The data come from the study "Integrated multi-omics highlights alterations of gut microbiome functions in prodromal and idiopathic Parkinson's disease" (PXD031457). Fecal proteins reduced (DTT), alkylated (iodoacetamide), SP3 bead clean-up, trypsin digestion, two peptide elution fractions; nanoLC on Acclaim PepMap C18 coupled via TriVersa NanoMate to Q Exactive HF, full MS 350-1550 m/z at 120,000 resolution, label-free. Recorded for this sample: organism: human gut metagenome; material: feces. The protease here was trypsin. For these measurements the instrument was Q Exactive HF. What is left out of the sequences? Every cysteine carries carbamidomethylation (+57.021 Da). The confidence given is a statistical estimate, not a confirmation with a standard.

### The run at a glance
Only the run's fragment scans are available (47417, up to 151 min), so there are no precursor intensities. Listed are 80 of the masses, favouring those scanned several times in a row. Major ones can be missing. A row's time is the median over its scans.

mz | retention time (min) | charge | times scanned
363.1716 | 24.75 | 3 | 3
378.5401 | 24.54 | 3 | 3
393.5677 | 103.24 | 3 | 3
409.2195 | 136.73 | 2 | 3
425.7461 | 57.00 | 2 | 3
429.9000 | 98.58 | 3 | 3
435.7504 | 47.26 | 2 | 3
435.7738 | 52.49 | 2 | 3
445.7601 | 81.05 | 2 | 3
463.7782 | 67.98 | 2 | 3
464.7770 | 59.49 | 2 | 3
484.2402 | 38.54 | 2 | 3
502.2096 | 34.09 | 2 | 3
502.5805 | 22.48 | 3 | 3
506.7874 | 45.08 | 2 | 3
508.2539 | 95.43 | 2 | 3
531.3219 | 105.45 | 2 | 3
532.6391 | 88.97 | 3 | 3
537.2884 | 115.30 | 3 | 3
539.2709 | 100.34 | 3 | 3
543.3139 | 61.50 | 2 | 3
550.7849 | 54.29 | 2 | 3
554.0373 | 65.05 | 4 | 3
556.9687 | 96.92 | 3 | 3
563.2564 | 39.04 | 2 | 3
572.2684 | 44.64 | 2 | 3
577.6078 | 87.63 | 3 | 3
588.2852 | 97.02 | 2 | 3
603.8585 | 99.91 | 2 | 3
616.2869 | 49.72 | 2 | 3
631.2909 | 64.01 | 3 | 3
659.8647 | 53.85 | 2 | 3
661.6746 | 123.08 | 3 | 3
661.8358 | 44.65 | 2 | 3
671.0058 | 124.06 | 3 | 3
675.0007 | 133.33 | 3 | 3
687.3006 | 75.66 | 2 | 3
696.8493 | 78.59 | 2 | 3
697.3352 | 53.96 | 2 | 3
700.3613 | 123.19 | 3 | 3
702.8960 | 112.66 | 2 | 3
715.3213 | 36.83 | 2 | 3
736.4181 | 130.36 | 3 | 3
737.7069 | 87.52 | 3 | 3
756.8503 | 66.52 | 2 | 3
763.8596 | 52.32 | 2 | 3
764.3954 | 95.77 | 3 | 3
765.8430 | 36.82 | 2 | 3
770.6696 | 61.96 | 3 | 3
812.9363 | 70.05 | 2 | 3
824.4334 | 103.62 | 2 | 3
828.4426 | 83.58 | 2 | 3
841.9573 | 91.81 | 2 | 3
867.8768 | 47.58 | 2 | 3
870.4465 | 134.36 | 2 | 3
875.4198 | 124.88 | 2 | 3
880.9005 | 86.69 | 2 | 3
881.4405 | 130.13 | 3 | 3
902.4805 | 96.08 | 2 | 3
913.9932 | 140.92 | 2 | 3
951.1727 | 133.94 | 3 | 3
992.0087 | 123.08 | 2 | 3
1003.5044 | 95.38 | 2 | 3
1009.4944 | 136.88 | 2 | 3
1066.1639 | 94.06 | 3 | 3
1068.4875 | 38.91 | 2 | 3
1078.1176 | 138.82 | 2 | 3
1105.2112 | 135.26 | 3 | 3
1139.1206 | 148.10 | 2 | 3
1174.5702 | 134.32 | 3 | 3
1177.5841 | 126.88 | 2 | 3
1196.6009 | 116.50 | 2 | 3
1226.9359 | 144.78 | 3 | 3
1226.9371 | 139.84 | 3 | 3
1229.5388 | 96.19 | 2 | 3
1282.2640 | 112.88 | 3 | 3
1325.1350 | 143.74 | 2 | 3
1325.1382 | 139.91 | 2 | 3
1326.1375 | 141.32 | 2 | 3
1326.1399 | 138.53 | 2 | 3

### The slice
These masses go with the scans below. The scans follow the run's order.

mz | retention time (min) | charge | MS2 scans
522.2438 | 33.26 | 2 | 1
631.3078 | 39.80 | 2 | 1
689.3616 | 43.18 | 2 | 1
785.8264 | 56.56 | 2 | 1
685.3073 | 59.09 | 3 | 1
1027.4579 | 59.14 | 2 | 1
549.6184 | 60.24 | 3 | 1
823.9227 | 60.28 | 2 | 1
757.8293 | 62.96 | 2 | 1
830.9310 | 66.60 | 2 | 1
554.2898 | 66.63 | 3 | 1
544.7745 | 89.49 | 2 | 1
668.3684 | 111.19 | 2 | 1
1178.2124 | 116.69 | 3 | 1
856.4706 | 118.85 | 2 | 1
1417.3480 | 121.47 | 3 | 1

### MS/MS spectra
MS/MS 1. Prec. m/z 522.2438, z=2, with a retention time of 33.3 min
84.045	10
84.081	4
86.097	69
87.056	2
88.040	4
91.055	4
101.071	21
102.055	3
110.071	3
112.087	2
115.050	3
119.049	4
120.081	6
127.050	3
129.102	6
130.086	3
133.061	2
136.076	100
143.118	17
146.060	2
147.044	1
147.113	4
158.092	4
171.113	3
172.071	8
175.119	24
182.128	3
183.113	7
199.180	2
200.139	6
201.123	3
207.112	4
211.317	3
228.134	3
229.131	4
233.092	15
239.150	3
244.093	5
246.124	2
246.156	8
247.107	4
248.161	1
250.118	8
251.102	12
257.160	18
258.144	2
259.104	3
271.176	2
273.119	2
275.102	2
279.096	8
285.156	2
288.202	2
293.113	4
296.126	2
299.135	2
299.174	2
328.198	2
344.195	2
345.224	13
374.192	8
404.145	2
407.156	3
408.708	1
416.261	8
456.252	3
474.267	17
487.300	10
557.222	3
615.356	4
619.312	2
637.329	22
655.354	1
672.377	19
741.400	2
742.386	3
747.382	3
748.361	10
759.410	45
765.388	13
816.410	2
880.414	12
Suggested sequence: YDQYEVAR (prob. 99%)
Peak labels: E-H2O immonium (84.045), D immonium (88.040), Q immonium (101.071), E immonium (102.055), R-NH3 immonium (112.087), Y immonium (136.076), int VA-CO (143.118), y1-NH3 (158.092), int VA (171.113), y1 (175.119), y2-NH3 (229.131), int DQ (244.093), y2 (246.156), a2 (251.102), int YE-H2O (275.102), b2 (279.096), int YE (293.113), y3-NH3 (328.198), y3 (345.224), y6-H2O 2+ (374.192), b3 (407.156), y4-H2O (456.252), y4 (474.267), y5 (637.329), y6-H2O (747.382), y6-NH3 (748.361), y6 (765.388), y7 (880.414)

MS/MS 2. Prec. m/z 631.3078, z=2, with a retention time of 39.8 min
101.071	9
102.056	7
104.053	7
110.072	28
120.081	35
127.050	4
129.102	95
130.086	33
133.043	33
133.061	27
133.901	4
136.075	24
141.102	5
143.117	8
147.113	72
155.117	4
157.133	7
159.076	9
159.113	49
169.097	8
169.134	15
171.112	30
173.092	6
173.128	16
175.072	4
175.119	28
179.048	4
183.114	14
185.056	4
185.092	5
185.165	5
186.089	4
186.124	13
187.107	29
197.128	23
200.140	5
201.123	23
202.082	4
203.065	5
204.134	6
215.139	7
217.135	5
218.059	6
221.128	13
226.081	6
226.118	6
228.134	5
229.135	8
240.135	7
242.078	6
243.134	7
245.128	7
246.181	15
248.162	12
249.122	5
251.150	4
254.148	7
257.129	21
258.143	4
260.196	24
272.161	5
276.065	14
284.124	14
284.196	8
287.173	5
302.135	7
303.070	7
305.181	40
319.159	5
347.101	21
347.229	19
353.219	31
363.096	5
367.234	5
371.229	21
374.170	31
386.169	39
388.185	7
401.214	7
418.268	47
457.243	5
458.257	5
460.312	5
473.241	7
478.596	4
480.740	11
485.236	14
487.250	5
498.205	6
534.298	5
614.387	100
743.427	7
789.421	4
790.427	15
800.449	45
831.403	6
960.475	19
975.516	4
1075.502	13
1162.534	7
Suggested sequence: VSDCGEPVLGTK (prob. 99%)
Peak labels: E immonium (102.056), y1-H2O (129.102), y1-NH3 (130.086), C(cam) immonium (133.043), y1 (147.113), a2 (159.113), b2-H2O (169.097), b2 (187.107), y2 (248.162), int LGT-H2O (254.148), int LGT (272.161), b3-H2O (284.124), y3-H2O (287.173), b3 (302.135), y3 (305.181), int CGE (347.101), int SDC (363.096), int PVLG (367.234), int VLGT (371.229), y4 (418.268), y9 2+ (480.740), y6 (614.387), y7 (743.427), y8 (800.449), y9 (960.475), y10 (1075.502), y11 (1162.534)

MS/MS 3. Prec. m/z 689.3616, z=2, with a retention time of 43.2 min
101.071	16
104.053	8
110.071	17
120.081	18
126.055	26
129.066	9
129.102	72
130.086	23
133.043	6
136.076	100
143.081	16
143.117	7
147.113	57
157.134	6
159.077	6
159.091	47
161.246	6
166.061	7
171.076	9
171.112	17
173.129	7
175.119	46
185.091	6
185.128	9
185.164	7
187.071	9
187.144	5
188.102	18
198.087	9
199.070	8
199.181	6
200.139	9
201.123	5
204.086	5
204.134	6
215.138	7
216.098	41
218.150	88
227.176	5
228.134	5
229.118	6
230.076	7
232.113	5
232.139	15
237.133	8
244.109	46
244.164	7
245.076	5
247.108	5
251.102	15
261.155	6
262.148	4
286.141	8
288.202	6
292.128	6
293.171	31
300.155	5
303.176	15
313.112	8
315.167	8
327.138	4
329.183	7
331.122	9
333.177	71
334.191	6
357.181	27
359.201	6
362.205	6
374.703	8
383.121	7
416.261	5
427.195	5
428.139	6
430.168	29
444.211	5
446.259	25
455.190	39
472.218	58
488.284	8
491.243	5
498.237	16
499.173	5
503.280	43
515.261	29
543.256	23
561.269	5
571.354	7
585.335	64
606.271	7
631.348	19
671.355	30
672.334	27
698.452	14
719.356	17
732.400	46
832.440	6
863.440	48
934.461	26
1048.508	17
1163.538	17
Suggested sequence: no peptide assigned

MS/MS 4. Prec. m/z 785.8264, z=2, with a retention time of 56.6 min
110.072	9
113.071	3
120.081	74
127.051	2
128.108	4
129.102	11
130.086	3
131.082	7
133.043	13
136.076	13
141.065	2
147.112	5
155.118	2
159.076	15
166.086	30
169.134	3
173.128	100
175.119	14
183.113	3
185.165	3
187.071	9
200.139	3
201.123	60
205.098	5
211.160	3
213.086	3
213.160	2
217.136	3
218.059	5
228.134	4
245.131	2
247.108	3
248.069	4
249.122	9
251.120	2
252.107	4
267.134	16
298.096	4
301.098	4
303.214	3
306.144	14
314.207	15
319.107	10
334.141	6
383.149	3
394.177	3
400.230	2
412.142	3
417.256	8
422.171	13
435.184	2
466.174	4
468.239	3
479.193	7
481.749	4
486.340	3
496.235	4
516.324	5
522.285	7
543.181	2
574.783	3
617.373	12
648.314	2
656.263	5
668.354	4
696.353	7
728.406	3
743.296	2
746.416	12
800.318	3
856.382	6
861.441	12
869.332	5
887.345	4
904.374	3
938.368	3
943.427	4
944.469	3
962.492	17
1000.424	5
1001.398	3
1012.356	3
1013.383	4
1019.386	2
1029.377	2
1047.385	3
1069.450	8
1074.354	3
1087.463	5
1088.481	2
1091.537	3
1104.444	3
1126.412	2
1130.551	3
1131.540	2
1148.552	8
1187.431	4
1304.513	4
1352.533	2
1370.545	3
Suggested sequence: TVLMNHCSGSCGTF (prob. 99%)
Peak labels: H immonium (110.072), F immonium (120.081), int GT-CO (131.082), C(cam) immonium (133.043), int GT-H2O (141.065), int GT (159.076), y1 (166.086), a2 (173.128), b2-H2O (183.113), int VL-CO (185.165), b2 (201.123), int VL (213.160), int LM-CO (217.136), int CG (218.059), int LM (245.131), int CS (248.069), y2-H2O (249.122), int NH (252.107), y2 (267.134), int HC (298.096), int CGT-H2O (301.098), y3-H2O (306.144), b3 (314.207), int CGT (319.107), int MNH (383.149), int NHC (412.142), y4-H2O (466.174), int LMNH (496.235), int MNHC (543.181), a6 (668.354), b6 (696.353), b7 (856.382), b8 (943.427), b9 (1000.424), y9 (1012.356), b10-H2O (1069.450), b10 (1087.463), y10 (1126.412), b12 (1304.513), y12-H2O (1352.533), y12 (1370.545)

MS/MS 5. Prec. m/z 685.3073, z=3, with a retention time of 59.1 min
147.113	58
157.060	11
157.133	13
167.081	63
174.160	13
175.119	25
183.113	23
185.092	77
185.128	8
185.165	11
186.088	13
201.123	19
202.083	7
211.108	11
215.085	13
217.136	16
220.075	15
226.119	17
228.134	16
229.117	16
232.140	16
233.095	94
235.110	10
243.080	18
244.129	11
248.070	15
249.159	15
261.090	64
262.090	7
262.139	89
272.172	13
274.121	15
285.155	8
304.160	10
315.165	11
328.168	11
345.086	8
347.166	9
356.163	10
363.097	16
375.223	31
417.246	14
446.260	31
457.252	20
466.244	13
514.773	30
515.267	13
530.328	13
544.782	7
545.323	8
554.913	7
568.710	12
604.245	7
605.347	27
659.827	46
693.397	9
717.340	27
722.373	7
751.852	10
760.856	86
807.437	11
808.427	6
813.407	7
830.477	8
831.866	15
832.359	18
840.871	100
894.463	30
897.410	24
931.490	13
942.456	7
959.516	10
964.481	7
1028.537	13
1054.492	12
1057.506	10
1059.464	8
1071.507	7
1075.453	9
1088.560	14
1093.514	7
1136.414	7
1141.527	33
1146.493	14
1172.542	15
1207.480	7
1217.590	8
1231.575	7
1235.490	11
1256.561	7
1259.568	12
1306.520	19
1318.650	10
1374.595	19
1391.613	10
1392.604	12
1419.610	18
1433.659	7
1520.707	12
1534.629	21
Suggested sequence: EMICSDTEEEREVALDK (prob. 99%)
Peak labels: y1 (147.113), int AL-CO (157.133), int AL (185.128), int EV-CO (201.123), int EV-H2O (211.108), int CS-CO (220.075), int EV (229.117), a2 (233.095), b2-H2O (243.080), y2-H2O (244.129), int CS (248.070), b2 (261.090), y2 (262.139), int IC (274.121), int CSD-H2O (345.086), b3-H2O (356.163), int CSD (363.097), y3 (375.223), y4 (446.260), y9 2+ (544.782), y5 (545.323), y11 2+ (659.827), y12 2+ (717.340), y13-H2O 2+ (751.852), y13 2+ (760.856), y7 (830.477), y14-H2O 2+ (831.866), y14-NH3 2+ (832.359), y14 2+ (840.871), y15 2+ (897.410), y8 (959.516), y9 (1088.560), y10 (1217.590), y11 (1318.650), y13 (1520.707)

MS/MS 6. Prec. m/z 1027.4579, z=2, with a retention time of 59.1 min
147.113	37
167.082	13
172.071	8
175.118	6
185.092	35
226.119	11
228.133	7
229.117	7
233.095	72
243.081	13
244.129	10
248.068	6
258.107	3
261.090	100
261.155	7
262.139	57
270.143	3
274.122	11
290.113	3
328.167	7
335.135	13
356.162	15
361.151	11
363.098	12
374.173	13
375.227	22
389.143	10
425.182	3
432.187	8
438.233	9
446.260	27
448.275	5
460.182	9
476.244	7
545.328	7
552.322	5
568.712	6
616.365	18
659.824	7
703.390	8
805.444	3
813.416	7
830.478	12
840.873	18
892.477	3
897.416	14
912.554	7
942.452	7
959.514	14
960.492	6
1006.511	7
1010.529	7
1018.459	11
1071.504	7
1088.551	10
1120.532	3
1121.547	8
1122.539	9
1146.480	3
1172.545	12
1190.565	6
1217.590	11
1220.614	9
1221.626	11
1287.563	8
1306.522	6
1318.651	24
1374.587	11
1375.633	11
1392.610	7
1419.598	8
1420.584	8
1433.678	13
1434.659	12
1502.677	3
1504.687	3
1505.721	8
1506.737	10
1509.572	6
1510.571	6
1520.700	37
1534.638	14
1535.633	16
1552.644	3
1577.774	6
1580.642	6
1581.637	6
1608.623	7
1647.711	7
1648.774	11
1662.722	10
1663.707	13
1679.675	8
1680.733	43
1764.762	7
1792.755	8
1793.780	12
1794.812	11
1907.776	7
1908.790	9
The same neutral mass as scan 5, in a different charge state and at about the same time. Recurring here: that scan's y8, y9, y10, y11, y11 2+, y13, y14 2+ and y15 2+.
Suggested sequence: EMICSDTEEEREVALDK (prob. 99%)
Peak labels: y1 (147.113), int EV (229.117), a2 (233.095), b2-H2O (243.081), y2-H2O (244.129), int CS (248.068), b2 (261.090), y2 (262.139), int IC (274.122), b3-H2O (356.162), int ICS (361.151), int CSD (363.098), b3 (374.173), y3 (375.227), y4 (446.260), y5 (545.328), y11 2+ (659.824), y7 (830.478), y14 2+ (840.873), y15 2+ (897.416), y8 (959.514), p-H2O 2+ (1018.459), y9 (1088.551), y10 (1217.590), y11 (1318.651), y12 (1433.678), y13-H2O (1502.677), b12 (1509.572), b12 M+1 (1510.571), y13 (1520.700), a13 (1580.642), a13 M+1 (1581.637), b13 (1608.623), y14-H2O (1662.722), y14-NH3 (1663.707), b14 (1679.675), y14 (1680.733), a15 (1764.762), b15 (1792.755), b16 (1907.776), b16 M+1 (1908.790)

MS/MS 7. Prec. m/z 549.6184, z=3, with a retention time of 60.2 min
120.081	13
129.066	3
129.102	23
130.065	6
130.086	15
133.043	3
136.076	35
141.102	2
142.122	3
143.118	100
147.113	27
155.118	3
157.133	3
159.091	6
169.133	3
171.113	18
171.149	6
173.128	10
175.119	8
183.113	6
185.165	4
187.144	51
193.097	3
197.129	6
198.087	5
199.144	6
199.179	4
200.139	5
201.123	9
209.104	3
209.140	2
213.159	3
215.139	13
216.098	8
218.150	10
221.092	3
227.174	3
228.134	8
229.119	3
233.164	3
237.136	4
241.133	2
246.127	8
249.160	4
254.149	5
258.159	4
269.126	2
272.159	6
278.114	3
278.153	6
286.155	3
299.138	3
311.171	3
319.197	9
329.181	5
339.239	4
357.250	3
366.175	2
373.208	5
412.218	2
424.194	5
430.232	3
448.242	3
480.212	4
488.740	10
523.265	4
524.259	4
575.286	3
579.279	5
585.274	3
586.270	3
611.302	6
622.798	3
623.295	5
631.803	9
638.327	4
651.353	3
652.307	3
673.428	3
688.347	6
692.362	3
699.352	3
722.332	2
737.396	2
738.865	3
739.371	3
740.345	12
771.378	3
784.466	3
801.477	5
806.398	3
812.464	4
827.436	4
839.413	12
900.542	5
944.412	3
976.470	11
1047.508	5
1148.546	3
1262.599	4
Suggested sequence: GITINTAHVEYETAK (prob. 99%)
Peak labels: y1-H2O (129.102), y1-NH3 (130.086), Y immonium (136.076), a2 (143.118), y1 (147.113), b2 (171.113), int IT-CO (187.144), int IT-H2O (197.129), int NT-H2O (198.087), y2-H2O (200.139), y2-NH3 (201.123), int AH (209.104), int HV-CO (209.140), int IT (215.139), int NT (216.098), y2 (218.150), int IN (228.134), int VE (229.119), int HV (237.136), b3-H2O (254.149), b3 (272.159), int TIN-H2O (311.171), y3 (319.197), int TIN (329.181), int HVE (366.175), int NTAH (424.194), y4-H2O (430.232), y4 (448.242), y8 2+ (488.740), y9 2+ (524.259), y5 (611.302), y11-H2O 2+ (622.798), y11-NH3 2+ (623.295), y11 2+ (631.803), y12 2+ (688.347), y6-H2O (722.332), y13 2+ (738.865), y13 2+ M+1 (739.371), y6 (740.345), y7 (839.413), y8 (976.470), y9 (1047.508), y10 (1148.546), y11 (1262.599)

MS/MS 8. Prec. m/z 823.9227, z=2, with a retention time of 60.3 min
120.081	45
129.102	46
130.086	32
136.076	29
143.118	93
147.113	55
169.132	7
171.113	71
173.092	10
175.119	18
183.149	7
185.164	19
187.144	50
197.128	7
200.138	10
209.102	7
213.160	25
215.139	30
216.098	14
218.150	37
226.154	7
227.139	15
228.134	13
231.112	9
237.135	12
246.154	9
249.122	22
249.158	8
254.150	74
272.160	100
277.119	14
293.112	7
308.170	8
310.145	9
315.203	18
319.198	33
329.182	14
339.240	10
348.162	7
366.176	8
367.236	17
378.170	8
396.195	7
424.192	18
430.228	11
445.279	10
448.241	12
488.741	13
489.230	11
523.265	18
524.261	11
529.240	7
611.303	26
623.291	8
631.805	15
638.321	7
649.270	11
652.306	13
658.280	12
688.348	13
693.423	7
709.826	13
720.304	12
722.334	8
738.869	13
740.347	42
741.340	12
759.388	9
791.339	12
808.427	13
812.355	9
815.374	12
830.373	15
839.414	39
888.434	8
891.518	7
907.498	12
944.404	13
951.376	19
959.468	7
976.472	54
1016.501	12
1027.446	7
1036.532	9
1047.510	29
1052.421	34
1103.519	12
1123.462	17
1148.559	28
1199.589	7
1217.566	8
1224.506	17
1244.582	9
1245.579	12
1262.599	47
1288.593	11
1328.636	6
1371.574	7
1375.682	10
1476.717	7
Same neutral mass as scan 7, at another charge and at about the same time. The peaks in common include scan 7's y8 2+, y9, y9 2+, y10, y11, y11 2+, y12 2+ and y13 2+.
Suggested sequence: GITINTAHVEYETAK (prob. 99%)
Peak labels: y1-H2O (129.102), y1-NH3 (130.086), Y immonium (136.076), a2 (143.118), y1 (147.113), b2 (171.113), int TA (173.092), int IT-CO (187.144), int IT-H2O (197.128), y2-H2O (200.138), int AH (209.102), int IT (215.139), int NT (216.098), y2 (218.150), int IN (228.134), int HV (237.135), b3-H2O (254.150), b3 (272.160), int EY (293.112), int AHV (308.170), y3 (319.198), int TIN (329.182), int HVE (366.176), b4-H2O (367.236), int NTAH (424.192), y4-H2O (430.228), y4 (448.241), y8 2+ (488.741), y9 2+ (524.261), int HVEY (529.240), y5 (611.303), y11-NH3 2+ (623.291), y11 2+ (631.805), y12 2+ (688.348), y6-H2O (722.334), y13 2+ (738.869), y6 (740.347), b8 (808.427), y7 (839.414), b9 (907.498), y8 (976.472), b10 (1036.532), y9 (1047.510), y10 (1148.559), y11-H2O (1244.582), y11-NH3 (1245.579), y11 (1262.599), b12 (1328.636), y12 (1375.682)

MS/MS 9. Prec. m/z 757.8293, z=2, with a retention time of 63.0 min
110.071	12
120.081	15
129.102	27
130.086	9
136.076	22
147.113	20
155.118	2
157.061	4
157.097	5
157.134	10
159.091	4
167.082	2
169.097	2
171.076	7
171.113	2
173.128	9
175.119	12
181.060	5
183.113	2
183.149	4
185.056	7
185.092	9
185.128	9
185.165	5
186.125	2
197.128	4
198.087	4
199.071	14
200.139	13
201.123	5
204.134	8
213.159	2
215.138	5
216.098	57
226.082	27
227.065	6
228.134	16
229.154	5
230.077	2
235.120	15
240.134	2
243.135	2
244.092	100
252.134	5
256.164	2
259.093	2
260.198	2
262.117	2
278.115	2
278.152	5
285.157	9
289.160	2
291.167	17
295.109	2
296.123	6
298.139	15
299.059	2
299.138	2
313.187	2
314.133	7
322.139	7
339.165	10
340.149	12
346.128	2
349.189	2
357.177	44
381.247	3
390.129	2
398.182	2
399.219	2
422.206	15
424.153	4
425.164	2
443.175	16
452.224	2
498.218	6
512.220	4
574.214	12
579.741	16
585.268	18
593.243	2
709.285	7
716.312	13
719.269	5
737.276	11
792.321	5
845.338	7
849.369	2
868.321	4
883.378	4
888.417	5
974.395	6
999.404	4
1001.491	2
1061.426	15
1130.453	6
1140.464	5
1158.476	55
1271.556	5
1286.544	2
Suggested sequence: NELPSEEMYMSGK (prob. 99%)
Peak labels: y1-H2O (129.102), y1-NH3 (130.086), Y immonium (136.076), y1 (147.113), int PS-CO (157.097), int PS-H2O (167.082), int PS (185.092), y2-H2O (186.125), y2 (204.134), int EL-CO (215.138), a2 (216.098), b2-H2O (226.082), b2-NH3 (227.065), int EL (243.135), b2 (244.092), int EE (259.093), y3 (291.167), int MY (295.109), int PSE-H2O (296.123), int PSE (314.133), b3-H2O (339.165), b3-NH3 (340.149), b3 (357.177), int EEM (390.129), y4 (422.206), int EMY (424.153), int PSEE (443.175), int PSEEM (574.214), y10 2+ (579.741), y5 (585.268), y6 (716.312), int PSEEMY (737.276), y8 (974.395), y9 (1061.426), y10-H2O (1140.464), y10 (1158.476), y11 (1271.556)

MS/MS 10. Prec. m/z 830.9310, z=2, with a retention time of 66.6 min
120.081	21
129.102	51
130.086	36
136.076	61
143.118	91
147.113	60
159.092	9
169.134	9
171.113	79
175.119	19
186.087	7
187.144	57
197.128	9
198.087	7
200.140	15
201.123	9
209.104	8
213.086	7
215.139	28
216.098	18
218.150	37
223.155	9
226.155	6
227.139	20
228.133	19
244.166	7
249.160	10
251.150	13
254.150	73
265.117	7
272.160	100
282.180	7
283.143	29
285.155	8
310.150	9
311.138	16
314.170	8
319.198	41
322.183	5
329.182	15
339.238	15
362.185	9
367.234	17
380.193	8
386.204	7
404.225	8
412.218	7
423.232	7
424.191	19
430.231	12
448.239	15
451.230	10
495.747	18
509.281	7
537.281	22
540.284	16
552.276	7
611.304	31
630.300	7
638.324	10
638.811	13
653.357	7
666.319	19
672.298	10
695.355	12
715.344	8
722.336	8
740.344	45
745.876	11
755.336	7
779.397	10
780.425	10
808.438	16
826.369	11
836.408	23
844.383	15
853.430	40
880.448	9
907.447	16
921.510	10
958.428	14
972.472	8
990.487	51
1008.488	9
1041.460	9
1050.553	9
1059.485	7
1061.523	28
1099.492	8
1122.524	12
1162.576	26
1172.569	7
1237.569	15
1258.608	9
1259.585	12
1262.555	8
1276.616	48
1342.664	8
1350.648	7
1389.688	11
Suggested sequence: none found

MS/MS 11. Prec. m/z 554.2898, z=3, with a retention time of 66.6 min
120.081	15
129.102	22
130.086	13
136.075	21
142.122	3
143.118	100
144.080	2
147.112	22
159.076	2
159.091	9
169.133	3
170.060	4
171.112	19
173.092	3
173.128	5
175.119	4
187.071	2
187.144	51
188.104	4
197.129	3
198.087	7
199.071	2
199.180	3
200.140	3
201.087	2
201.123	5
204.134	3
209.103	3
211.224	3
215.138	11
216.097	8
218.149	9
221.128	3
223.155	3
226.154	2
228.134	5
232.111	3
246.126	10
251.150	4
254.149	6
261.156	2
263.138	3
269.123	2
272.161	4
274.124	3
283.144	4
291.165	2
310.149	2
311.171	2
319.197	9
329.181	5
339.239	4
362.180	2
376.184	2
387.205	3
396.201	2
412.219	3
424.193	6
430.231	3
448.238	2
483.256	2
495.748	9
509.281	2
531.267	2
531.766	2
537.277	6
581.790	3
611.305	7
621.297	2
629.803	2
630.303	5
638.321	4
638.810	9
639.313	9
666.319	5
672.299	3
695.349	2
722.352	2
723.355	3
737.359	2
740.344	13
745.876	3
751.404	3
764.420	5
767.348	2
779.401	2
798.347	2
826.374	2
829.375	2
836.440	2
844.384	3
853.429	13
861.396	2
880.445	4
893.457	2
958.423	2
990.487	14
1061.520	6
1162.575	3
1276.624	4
Suggested sequence: GITINTAHVE[+14.0157]YETAK (prob. 35%)
Peak labels: y1-H2O (129.102), y1-NH3 (130.086), Y immonium (136.075), a2 (143.118), y1 (147.112), b2 (171.112), int TA (173.092), int IT-CO (187.144), int NT-CO (188.104), int IT-H2O (197.129), int NT-H2O (198.087), y2-H2O (200.140), y2-NH3 (201.123), int AH (209.103), int IT (215.138), int NT (216.097), y2 (218.149), int IN (228.134), b3-H2O (254.149), b3 (272.161), int TAH (310.149), int TIN-H2O (311.171), y3 (319.197), int TIN (329.181), b8-NH3 2+ (396.201), int NTAH (424.193), y4-H2O (430.231), y4 (448.238), y8 2+ (495.748), y9 2+ (531.267), y9 2+ M+1 (531.766), y10 2+ (581.790), y5 (611.305), y11-H2O 2+ (629.803), y11-NH3 2+ (630.303), y11 2+ (638.810), y11 2+ M+1 (639.313), y12 2+ (695.349), b13 2+ (722.352), y13-NH3 2+ (737.359), y13 2+ (745.876), y7 (853.429), y8 (990.487), y9 (1061.520), y10 (1162.575), y11 (1276.624)

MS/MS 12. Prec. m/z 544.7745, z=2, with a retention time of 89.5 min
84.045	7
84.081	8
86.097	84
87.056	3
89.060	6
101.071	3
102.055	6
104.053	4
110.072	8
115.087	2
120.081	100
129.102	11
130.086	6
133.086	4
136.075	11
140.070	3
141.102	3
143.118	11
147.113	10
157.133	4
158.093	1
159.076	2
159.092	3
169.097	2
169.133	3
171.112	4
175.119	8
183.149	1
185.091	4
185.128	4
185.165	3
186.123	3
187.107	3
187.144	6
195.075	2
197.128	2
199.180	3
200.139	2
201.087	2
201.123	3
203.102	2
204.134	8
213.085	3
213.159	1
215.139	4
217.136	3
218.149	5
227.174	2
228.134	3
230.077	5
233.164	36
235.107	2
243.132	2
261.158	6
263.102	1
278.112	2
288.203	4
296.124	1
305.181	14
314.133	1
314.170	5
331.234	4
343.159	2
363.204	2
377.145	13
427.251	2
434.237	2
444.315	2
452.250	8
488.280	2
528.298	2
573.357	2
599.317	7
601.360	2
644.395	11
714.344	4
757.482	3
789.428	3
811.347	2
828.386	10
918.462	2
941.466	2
Suggested sequence: FLNDFFTGK (prob. 99%)
Peak labels: K-NH3 immonium (84.081), L/I immonium (86.097), N immonium (87.056), F immonium (120.081), y1-H2O (129.102), y1-NH3 (130.086), y1 (147.113), int TG (159.076), y2-H2O (186.123), y2-NH3 (187.107), int LN-CO (200.139), y2 (204.134), int LN (228.134), int ND (230.077), a2 (233.164), int DF-CO (235.107), b2 (261.158), int DF (263.102), y3 (305.181), int LND (343.159), int NDF (377.145), y4-H2O (434.237), y4 (452.250), y5 (599.317), y6 (714.344), y7 (828.386), y8 (941.466)

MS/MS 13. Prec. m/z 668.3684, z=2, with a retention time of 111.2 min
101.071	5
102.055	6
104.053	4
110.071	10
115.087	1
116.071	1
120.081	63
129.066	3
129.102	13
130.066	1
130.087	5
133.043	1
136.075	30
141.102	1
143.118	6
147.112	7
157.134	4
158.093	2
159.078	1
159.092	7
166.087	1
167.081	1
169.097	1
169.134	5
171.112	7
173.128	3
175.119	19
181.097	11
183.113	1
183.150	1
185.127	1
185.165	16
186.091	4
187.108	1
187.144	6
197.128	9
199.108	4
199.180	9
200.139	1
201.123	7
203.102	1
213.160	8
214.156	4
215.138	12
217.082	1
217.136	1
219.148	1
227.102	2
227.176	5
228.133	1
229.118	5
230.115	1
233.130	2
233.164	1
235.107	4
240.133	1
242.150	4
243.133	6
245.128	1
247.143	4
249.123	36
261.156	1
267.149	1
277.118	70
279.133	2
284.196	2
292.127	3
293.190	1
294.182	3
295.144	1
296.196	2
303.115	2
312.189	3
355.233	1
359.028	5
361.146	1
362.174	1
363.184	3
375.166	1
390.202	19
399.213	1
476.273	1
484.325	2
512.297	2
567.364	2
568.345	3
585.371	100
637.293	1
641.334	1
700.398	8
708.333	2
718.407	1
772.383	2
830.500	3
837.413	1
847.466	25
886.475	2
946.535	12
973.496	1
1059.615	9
Suggested sequence: FELVFDPTLVR (prob. 99%)
Peak labels: E immonium (102.055), F immonium (120.081), y1-NH3 (158.093), int PT-CO (171.112), y1 (175.119), int PT-H2O (181.097), int LV-CO (185.165), int TL-CO (187.144), int TL-H2O (197.128), int PT (199.108), int LV (213.160), int TL (215.138), int VF-CO (219.148), int EL (243.133), int VF (247.143), a2 (249.123), b2 (277.118), y5 2+ (293.190), int PTL-H2O (294.182), int PTL (312.189), b3 (390.202), y5-H2O (567.364), y5-NH3 (568.345), y5 (585.371), y6 (700.398), y7 (847.466), y8 (946.535), y9 (1059.615)

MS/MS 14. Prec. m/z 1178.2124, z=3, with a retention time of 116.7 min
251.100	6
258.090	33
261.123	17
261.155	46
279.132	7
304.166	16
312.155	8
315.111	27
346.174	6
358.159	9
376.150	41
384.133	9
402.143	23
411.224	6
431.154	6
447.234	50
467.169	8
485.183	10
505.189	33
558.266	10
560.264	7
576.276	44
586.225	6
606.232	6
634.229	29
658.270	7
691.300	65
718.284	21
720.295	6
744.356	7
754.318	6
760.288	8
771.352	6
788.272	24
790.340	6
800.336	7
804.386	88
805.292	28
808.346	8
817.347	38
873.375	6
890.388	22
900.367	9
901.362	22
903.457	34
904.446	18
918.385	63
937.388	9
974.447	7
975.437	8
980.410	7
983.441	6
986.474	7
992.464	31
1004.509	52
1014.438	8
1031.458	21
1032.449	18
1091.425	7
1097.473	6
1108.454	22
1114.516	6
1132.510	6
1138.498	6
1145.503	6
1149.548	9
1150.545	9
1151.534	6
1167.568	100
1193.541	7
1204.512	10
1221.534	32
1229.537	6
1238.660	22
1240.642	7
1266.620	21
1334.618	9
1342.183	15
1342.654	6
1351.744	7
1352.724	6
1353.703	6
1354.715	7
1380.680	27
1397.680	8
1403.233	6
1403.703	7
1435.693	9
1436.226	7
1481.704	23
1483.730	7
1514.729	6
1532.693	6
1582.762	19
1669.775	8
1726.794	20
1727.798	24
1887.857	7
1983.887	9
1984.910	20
Suggested sequence: FGVPYDEEGNIITNPCGSTTNVYTVIDEWNK (prob. 99%)
Peak labels: int PC (258.090), int PY (261.123), y2 (261.155), b3 (304.166), int PCG (315.111), int IDE (358.159), int PYD (376.150), int PCGS (402.143), int DEW (431.154), y3 (447.234), int PYDE (505.189), y4-H2O (558.266), y4 (576.276), int PYDEE (634.229), y5 (691.300), b7-H2O (790.340), y6 (804.386), b7 (808.346), y7 (903.457), b8 (937.388), y17-H2O 2+ (983.441), y17 2+ (992.464), y8 (1004.509), b10-NH3 (1091.425), b10 (1108.454), y9-H2O (1149.548), y9-NH3 (1150.545), y9 (1167.568), a11 (1193.541), b11-NH3 (1204.512), b11 (1221.534), y10 (1266.620), b12 (1334.618), y11 (1380.680), b13 (1435.693), y12 (1481.704), b14-NH3 (1532.693), y13 (1582.762), y14 (1669.775), y15 (1726.794), y15 M+1 (1727.798), y17 (1983.887)

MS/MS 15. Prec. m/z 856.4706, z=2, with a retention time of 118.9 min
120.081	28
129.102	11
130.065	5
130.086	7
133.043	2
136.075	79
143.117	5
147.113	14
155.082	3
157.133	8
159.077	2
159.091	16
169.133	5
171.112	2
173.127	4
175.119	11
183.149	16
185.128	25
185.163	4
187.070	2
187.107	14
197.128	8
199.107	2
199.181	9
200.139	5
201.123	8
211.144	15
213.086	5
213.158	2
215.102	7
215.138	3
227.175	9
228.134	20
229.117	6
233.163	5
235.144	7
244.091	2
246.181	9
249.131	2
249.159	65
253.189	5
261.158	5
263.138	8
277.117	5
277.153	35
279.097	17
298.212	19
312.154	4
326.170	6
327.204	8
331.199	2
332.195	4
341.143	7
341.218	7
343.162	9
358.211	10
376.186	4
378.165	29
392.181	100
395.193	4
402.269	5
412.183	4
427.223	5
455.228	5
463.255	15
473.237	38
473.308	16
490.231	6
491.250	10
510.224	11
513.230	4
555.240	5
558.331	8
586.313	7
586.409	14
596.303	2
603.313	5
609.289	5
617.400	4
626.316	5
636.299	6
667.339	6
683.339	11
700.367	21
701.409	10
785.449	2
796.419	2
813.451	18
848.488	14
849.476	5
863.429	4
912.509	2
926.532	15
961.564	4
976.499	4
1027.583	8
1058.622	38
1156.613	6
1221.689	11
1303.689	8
Suggested sequence: LYDVYPLFDINIVK (prob. 99%)
Peak labels: F immonium (120.081), y1-H2O (129.102), y1-NH3 (130.086), Y immonium (136.075), y1 (147.113), int PL-CO (183.149), int IV-CO (185.163), int DV-CO (187.107), int IN-CO (200.139), int DI-CO (201.123), int PL (211.144), int IV (213.158), int DV (215.102), int IN (228.134), int DI (229.117), int LF-CO (233.163), int VY-CO (235.144), y2 (246.181), a2 (249.159), int LF (261.158), int VY (263.138), b2 (277.153), int YD (279.097), int NIV (327.204), int INI (341.218), int DIN (343.162), int PLF (358.211), int LFD (376.186), int YDV (378.165), b3 (392.181), a4 (463.255), b4-H2O (473.237), y4 (473.308), int FDIN (490.231), b4 (491.250), b5-H2O (636.299), int PLFDIN (700.367), y6 (701.409), y7 (848.488), y8 (961.564), y9 (1058.622), y10 (1221.689)

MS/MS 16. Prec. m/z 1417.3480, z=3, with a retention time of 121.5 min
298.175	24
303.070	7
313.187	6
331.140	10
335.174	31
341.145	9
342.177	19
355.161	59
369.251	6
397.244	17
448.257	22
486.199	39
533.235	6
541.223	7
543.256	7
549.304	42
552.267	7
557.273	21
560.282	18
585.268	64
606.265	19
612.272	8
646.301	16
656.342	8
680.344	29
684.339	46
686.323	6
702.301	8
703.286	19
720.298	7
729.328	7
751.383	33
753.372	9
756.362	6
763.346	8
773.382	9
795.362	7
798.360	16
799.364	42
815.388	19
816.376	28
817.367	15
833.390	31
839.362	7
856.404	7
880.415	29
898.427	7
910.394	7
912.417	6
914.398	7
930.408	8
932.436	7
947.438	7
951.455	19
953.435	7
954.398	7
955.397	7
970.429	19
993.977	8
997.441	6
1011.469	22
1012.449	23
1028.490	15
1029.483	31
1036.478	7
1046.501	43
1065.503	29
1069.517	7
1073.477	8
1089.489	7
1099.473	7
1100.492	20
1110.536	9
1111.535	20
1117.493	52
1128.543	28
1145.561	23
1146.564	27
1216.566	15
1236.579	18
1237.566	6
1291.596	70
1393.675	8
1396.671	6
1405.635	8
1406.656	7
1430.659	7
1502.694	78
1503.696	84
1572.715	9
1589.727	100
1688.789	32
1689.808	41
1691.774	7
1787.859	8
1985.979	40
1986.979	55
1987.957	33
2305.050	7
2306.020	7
Suggested sequence: SWGFQNINVVPEQMVVDGNFPTVVSPNPENAEAMTLGMK selected as M+3 (prob. 80%); SWGFQNINVVPEQMVVDGN[+0.9840]FPTVVSPNPENAEAMTLGMK selected as M+2 (prob. 10%); SWGFQNINVVPEQ[+0.9840]MVVDGNFPTVVSPNPENAEAMTLGMK selected as M+2 (prob. 10%)
The 1 Da shift has two readings: isotope or deamidation.
Peak labels (best match): int PTV (298.175), int NVV (313.187), b3 (331.140), y3 (335.174), int NPE (341.145), int NIN (342.177), int PEQ (355.161), int PTVV (397.244), y4 (448.257), int PEQM (486.199), int PENAE (541.223), y5 (549.304), int PEQMV (585.268), b5 (606.265), y12 2+ (646.301), y6 (680.344), int PEQMVV (684.339), b6-H2O (702.301), b6-NH3 (703.286), b6 (720.298), y7 (751.383), y15 2+ (795.362), b7-H2O (815.388), b7 (833.390), y8 (880.415), b8-NH3 (930.408), b8 (947.438), y9 (951.455), b9-H2O (1028.490), b9-NH3 (1029.483), b9 (1046.501), y10 (1065.503), b10-NH3 (1128.543), b10 (1145.561), b10 M+1 (1146.564), y12 (1291.596), y13 (1405.635), y14 (1502.694), y14 M+1 (1503.696), y15-NH3 (1572.715), y15 (1589.727), y16 (1688.789), y17 (1787.859), y19 (1985.979), y19 M+1 (1986.979)

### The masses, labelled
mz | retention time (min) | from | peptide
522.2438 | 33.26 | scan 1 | YDQYEVAR
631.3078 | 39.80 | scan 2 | VSDCGEPVLGTK
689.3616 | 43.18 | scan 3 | no label
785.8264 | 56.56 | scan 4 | TVLMNHCSGSCGTF
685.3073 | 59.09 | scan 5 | EMICSDTEEEREVALDK
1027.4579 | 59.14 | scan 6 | EMICSDTEEEREVALDK
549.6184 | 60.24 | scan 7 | GITINTAHVEYETAK
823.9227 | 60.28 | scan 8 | GITINTAHVEYETAK
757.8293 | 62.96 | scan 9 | NELPSEEMYMSGK
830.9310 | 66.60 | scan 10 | no label
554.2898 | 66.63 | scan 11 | GITINTAHVE[+14.0157]YETAK (only a guess)
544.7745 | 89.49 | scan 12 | FLNDFFTGK
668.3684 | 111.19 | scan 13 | FELVFDPTLVR
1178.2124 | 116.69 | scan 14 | FGVPYDEEGNIITNPCGSTTNVYTVIDEWNK
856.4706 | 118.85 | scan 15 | LYDVYPLFDINIVK
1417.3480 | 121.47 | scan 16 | SWGFQNINVVPEQMVVDGNFPTVVSPNPENAEAMTLGMK selected as M+3 (uncertain)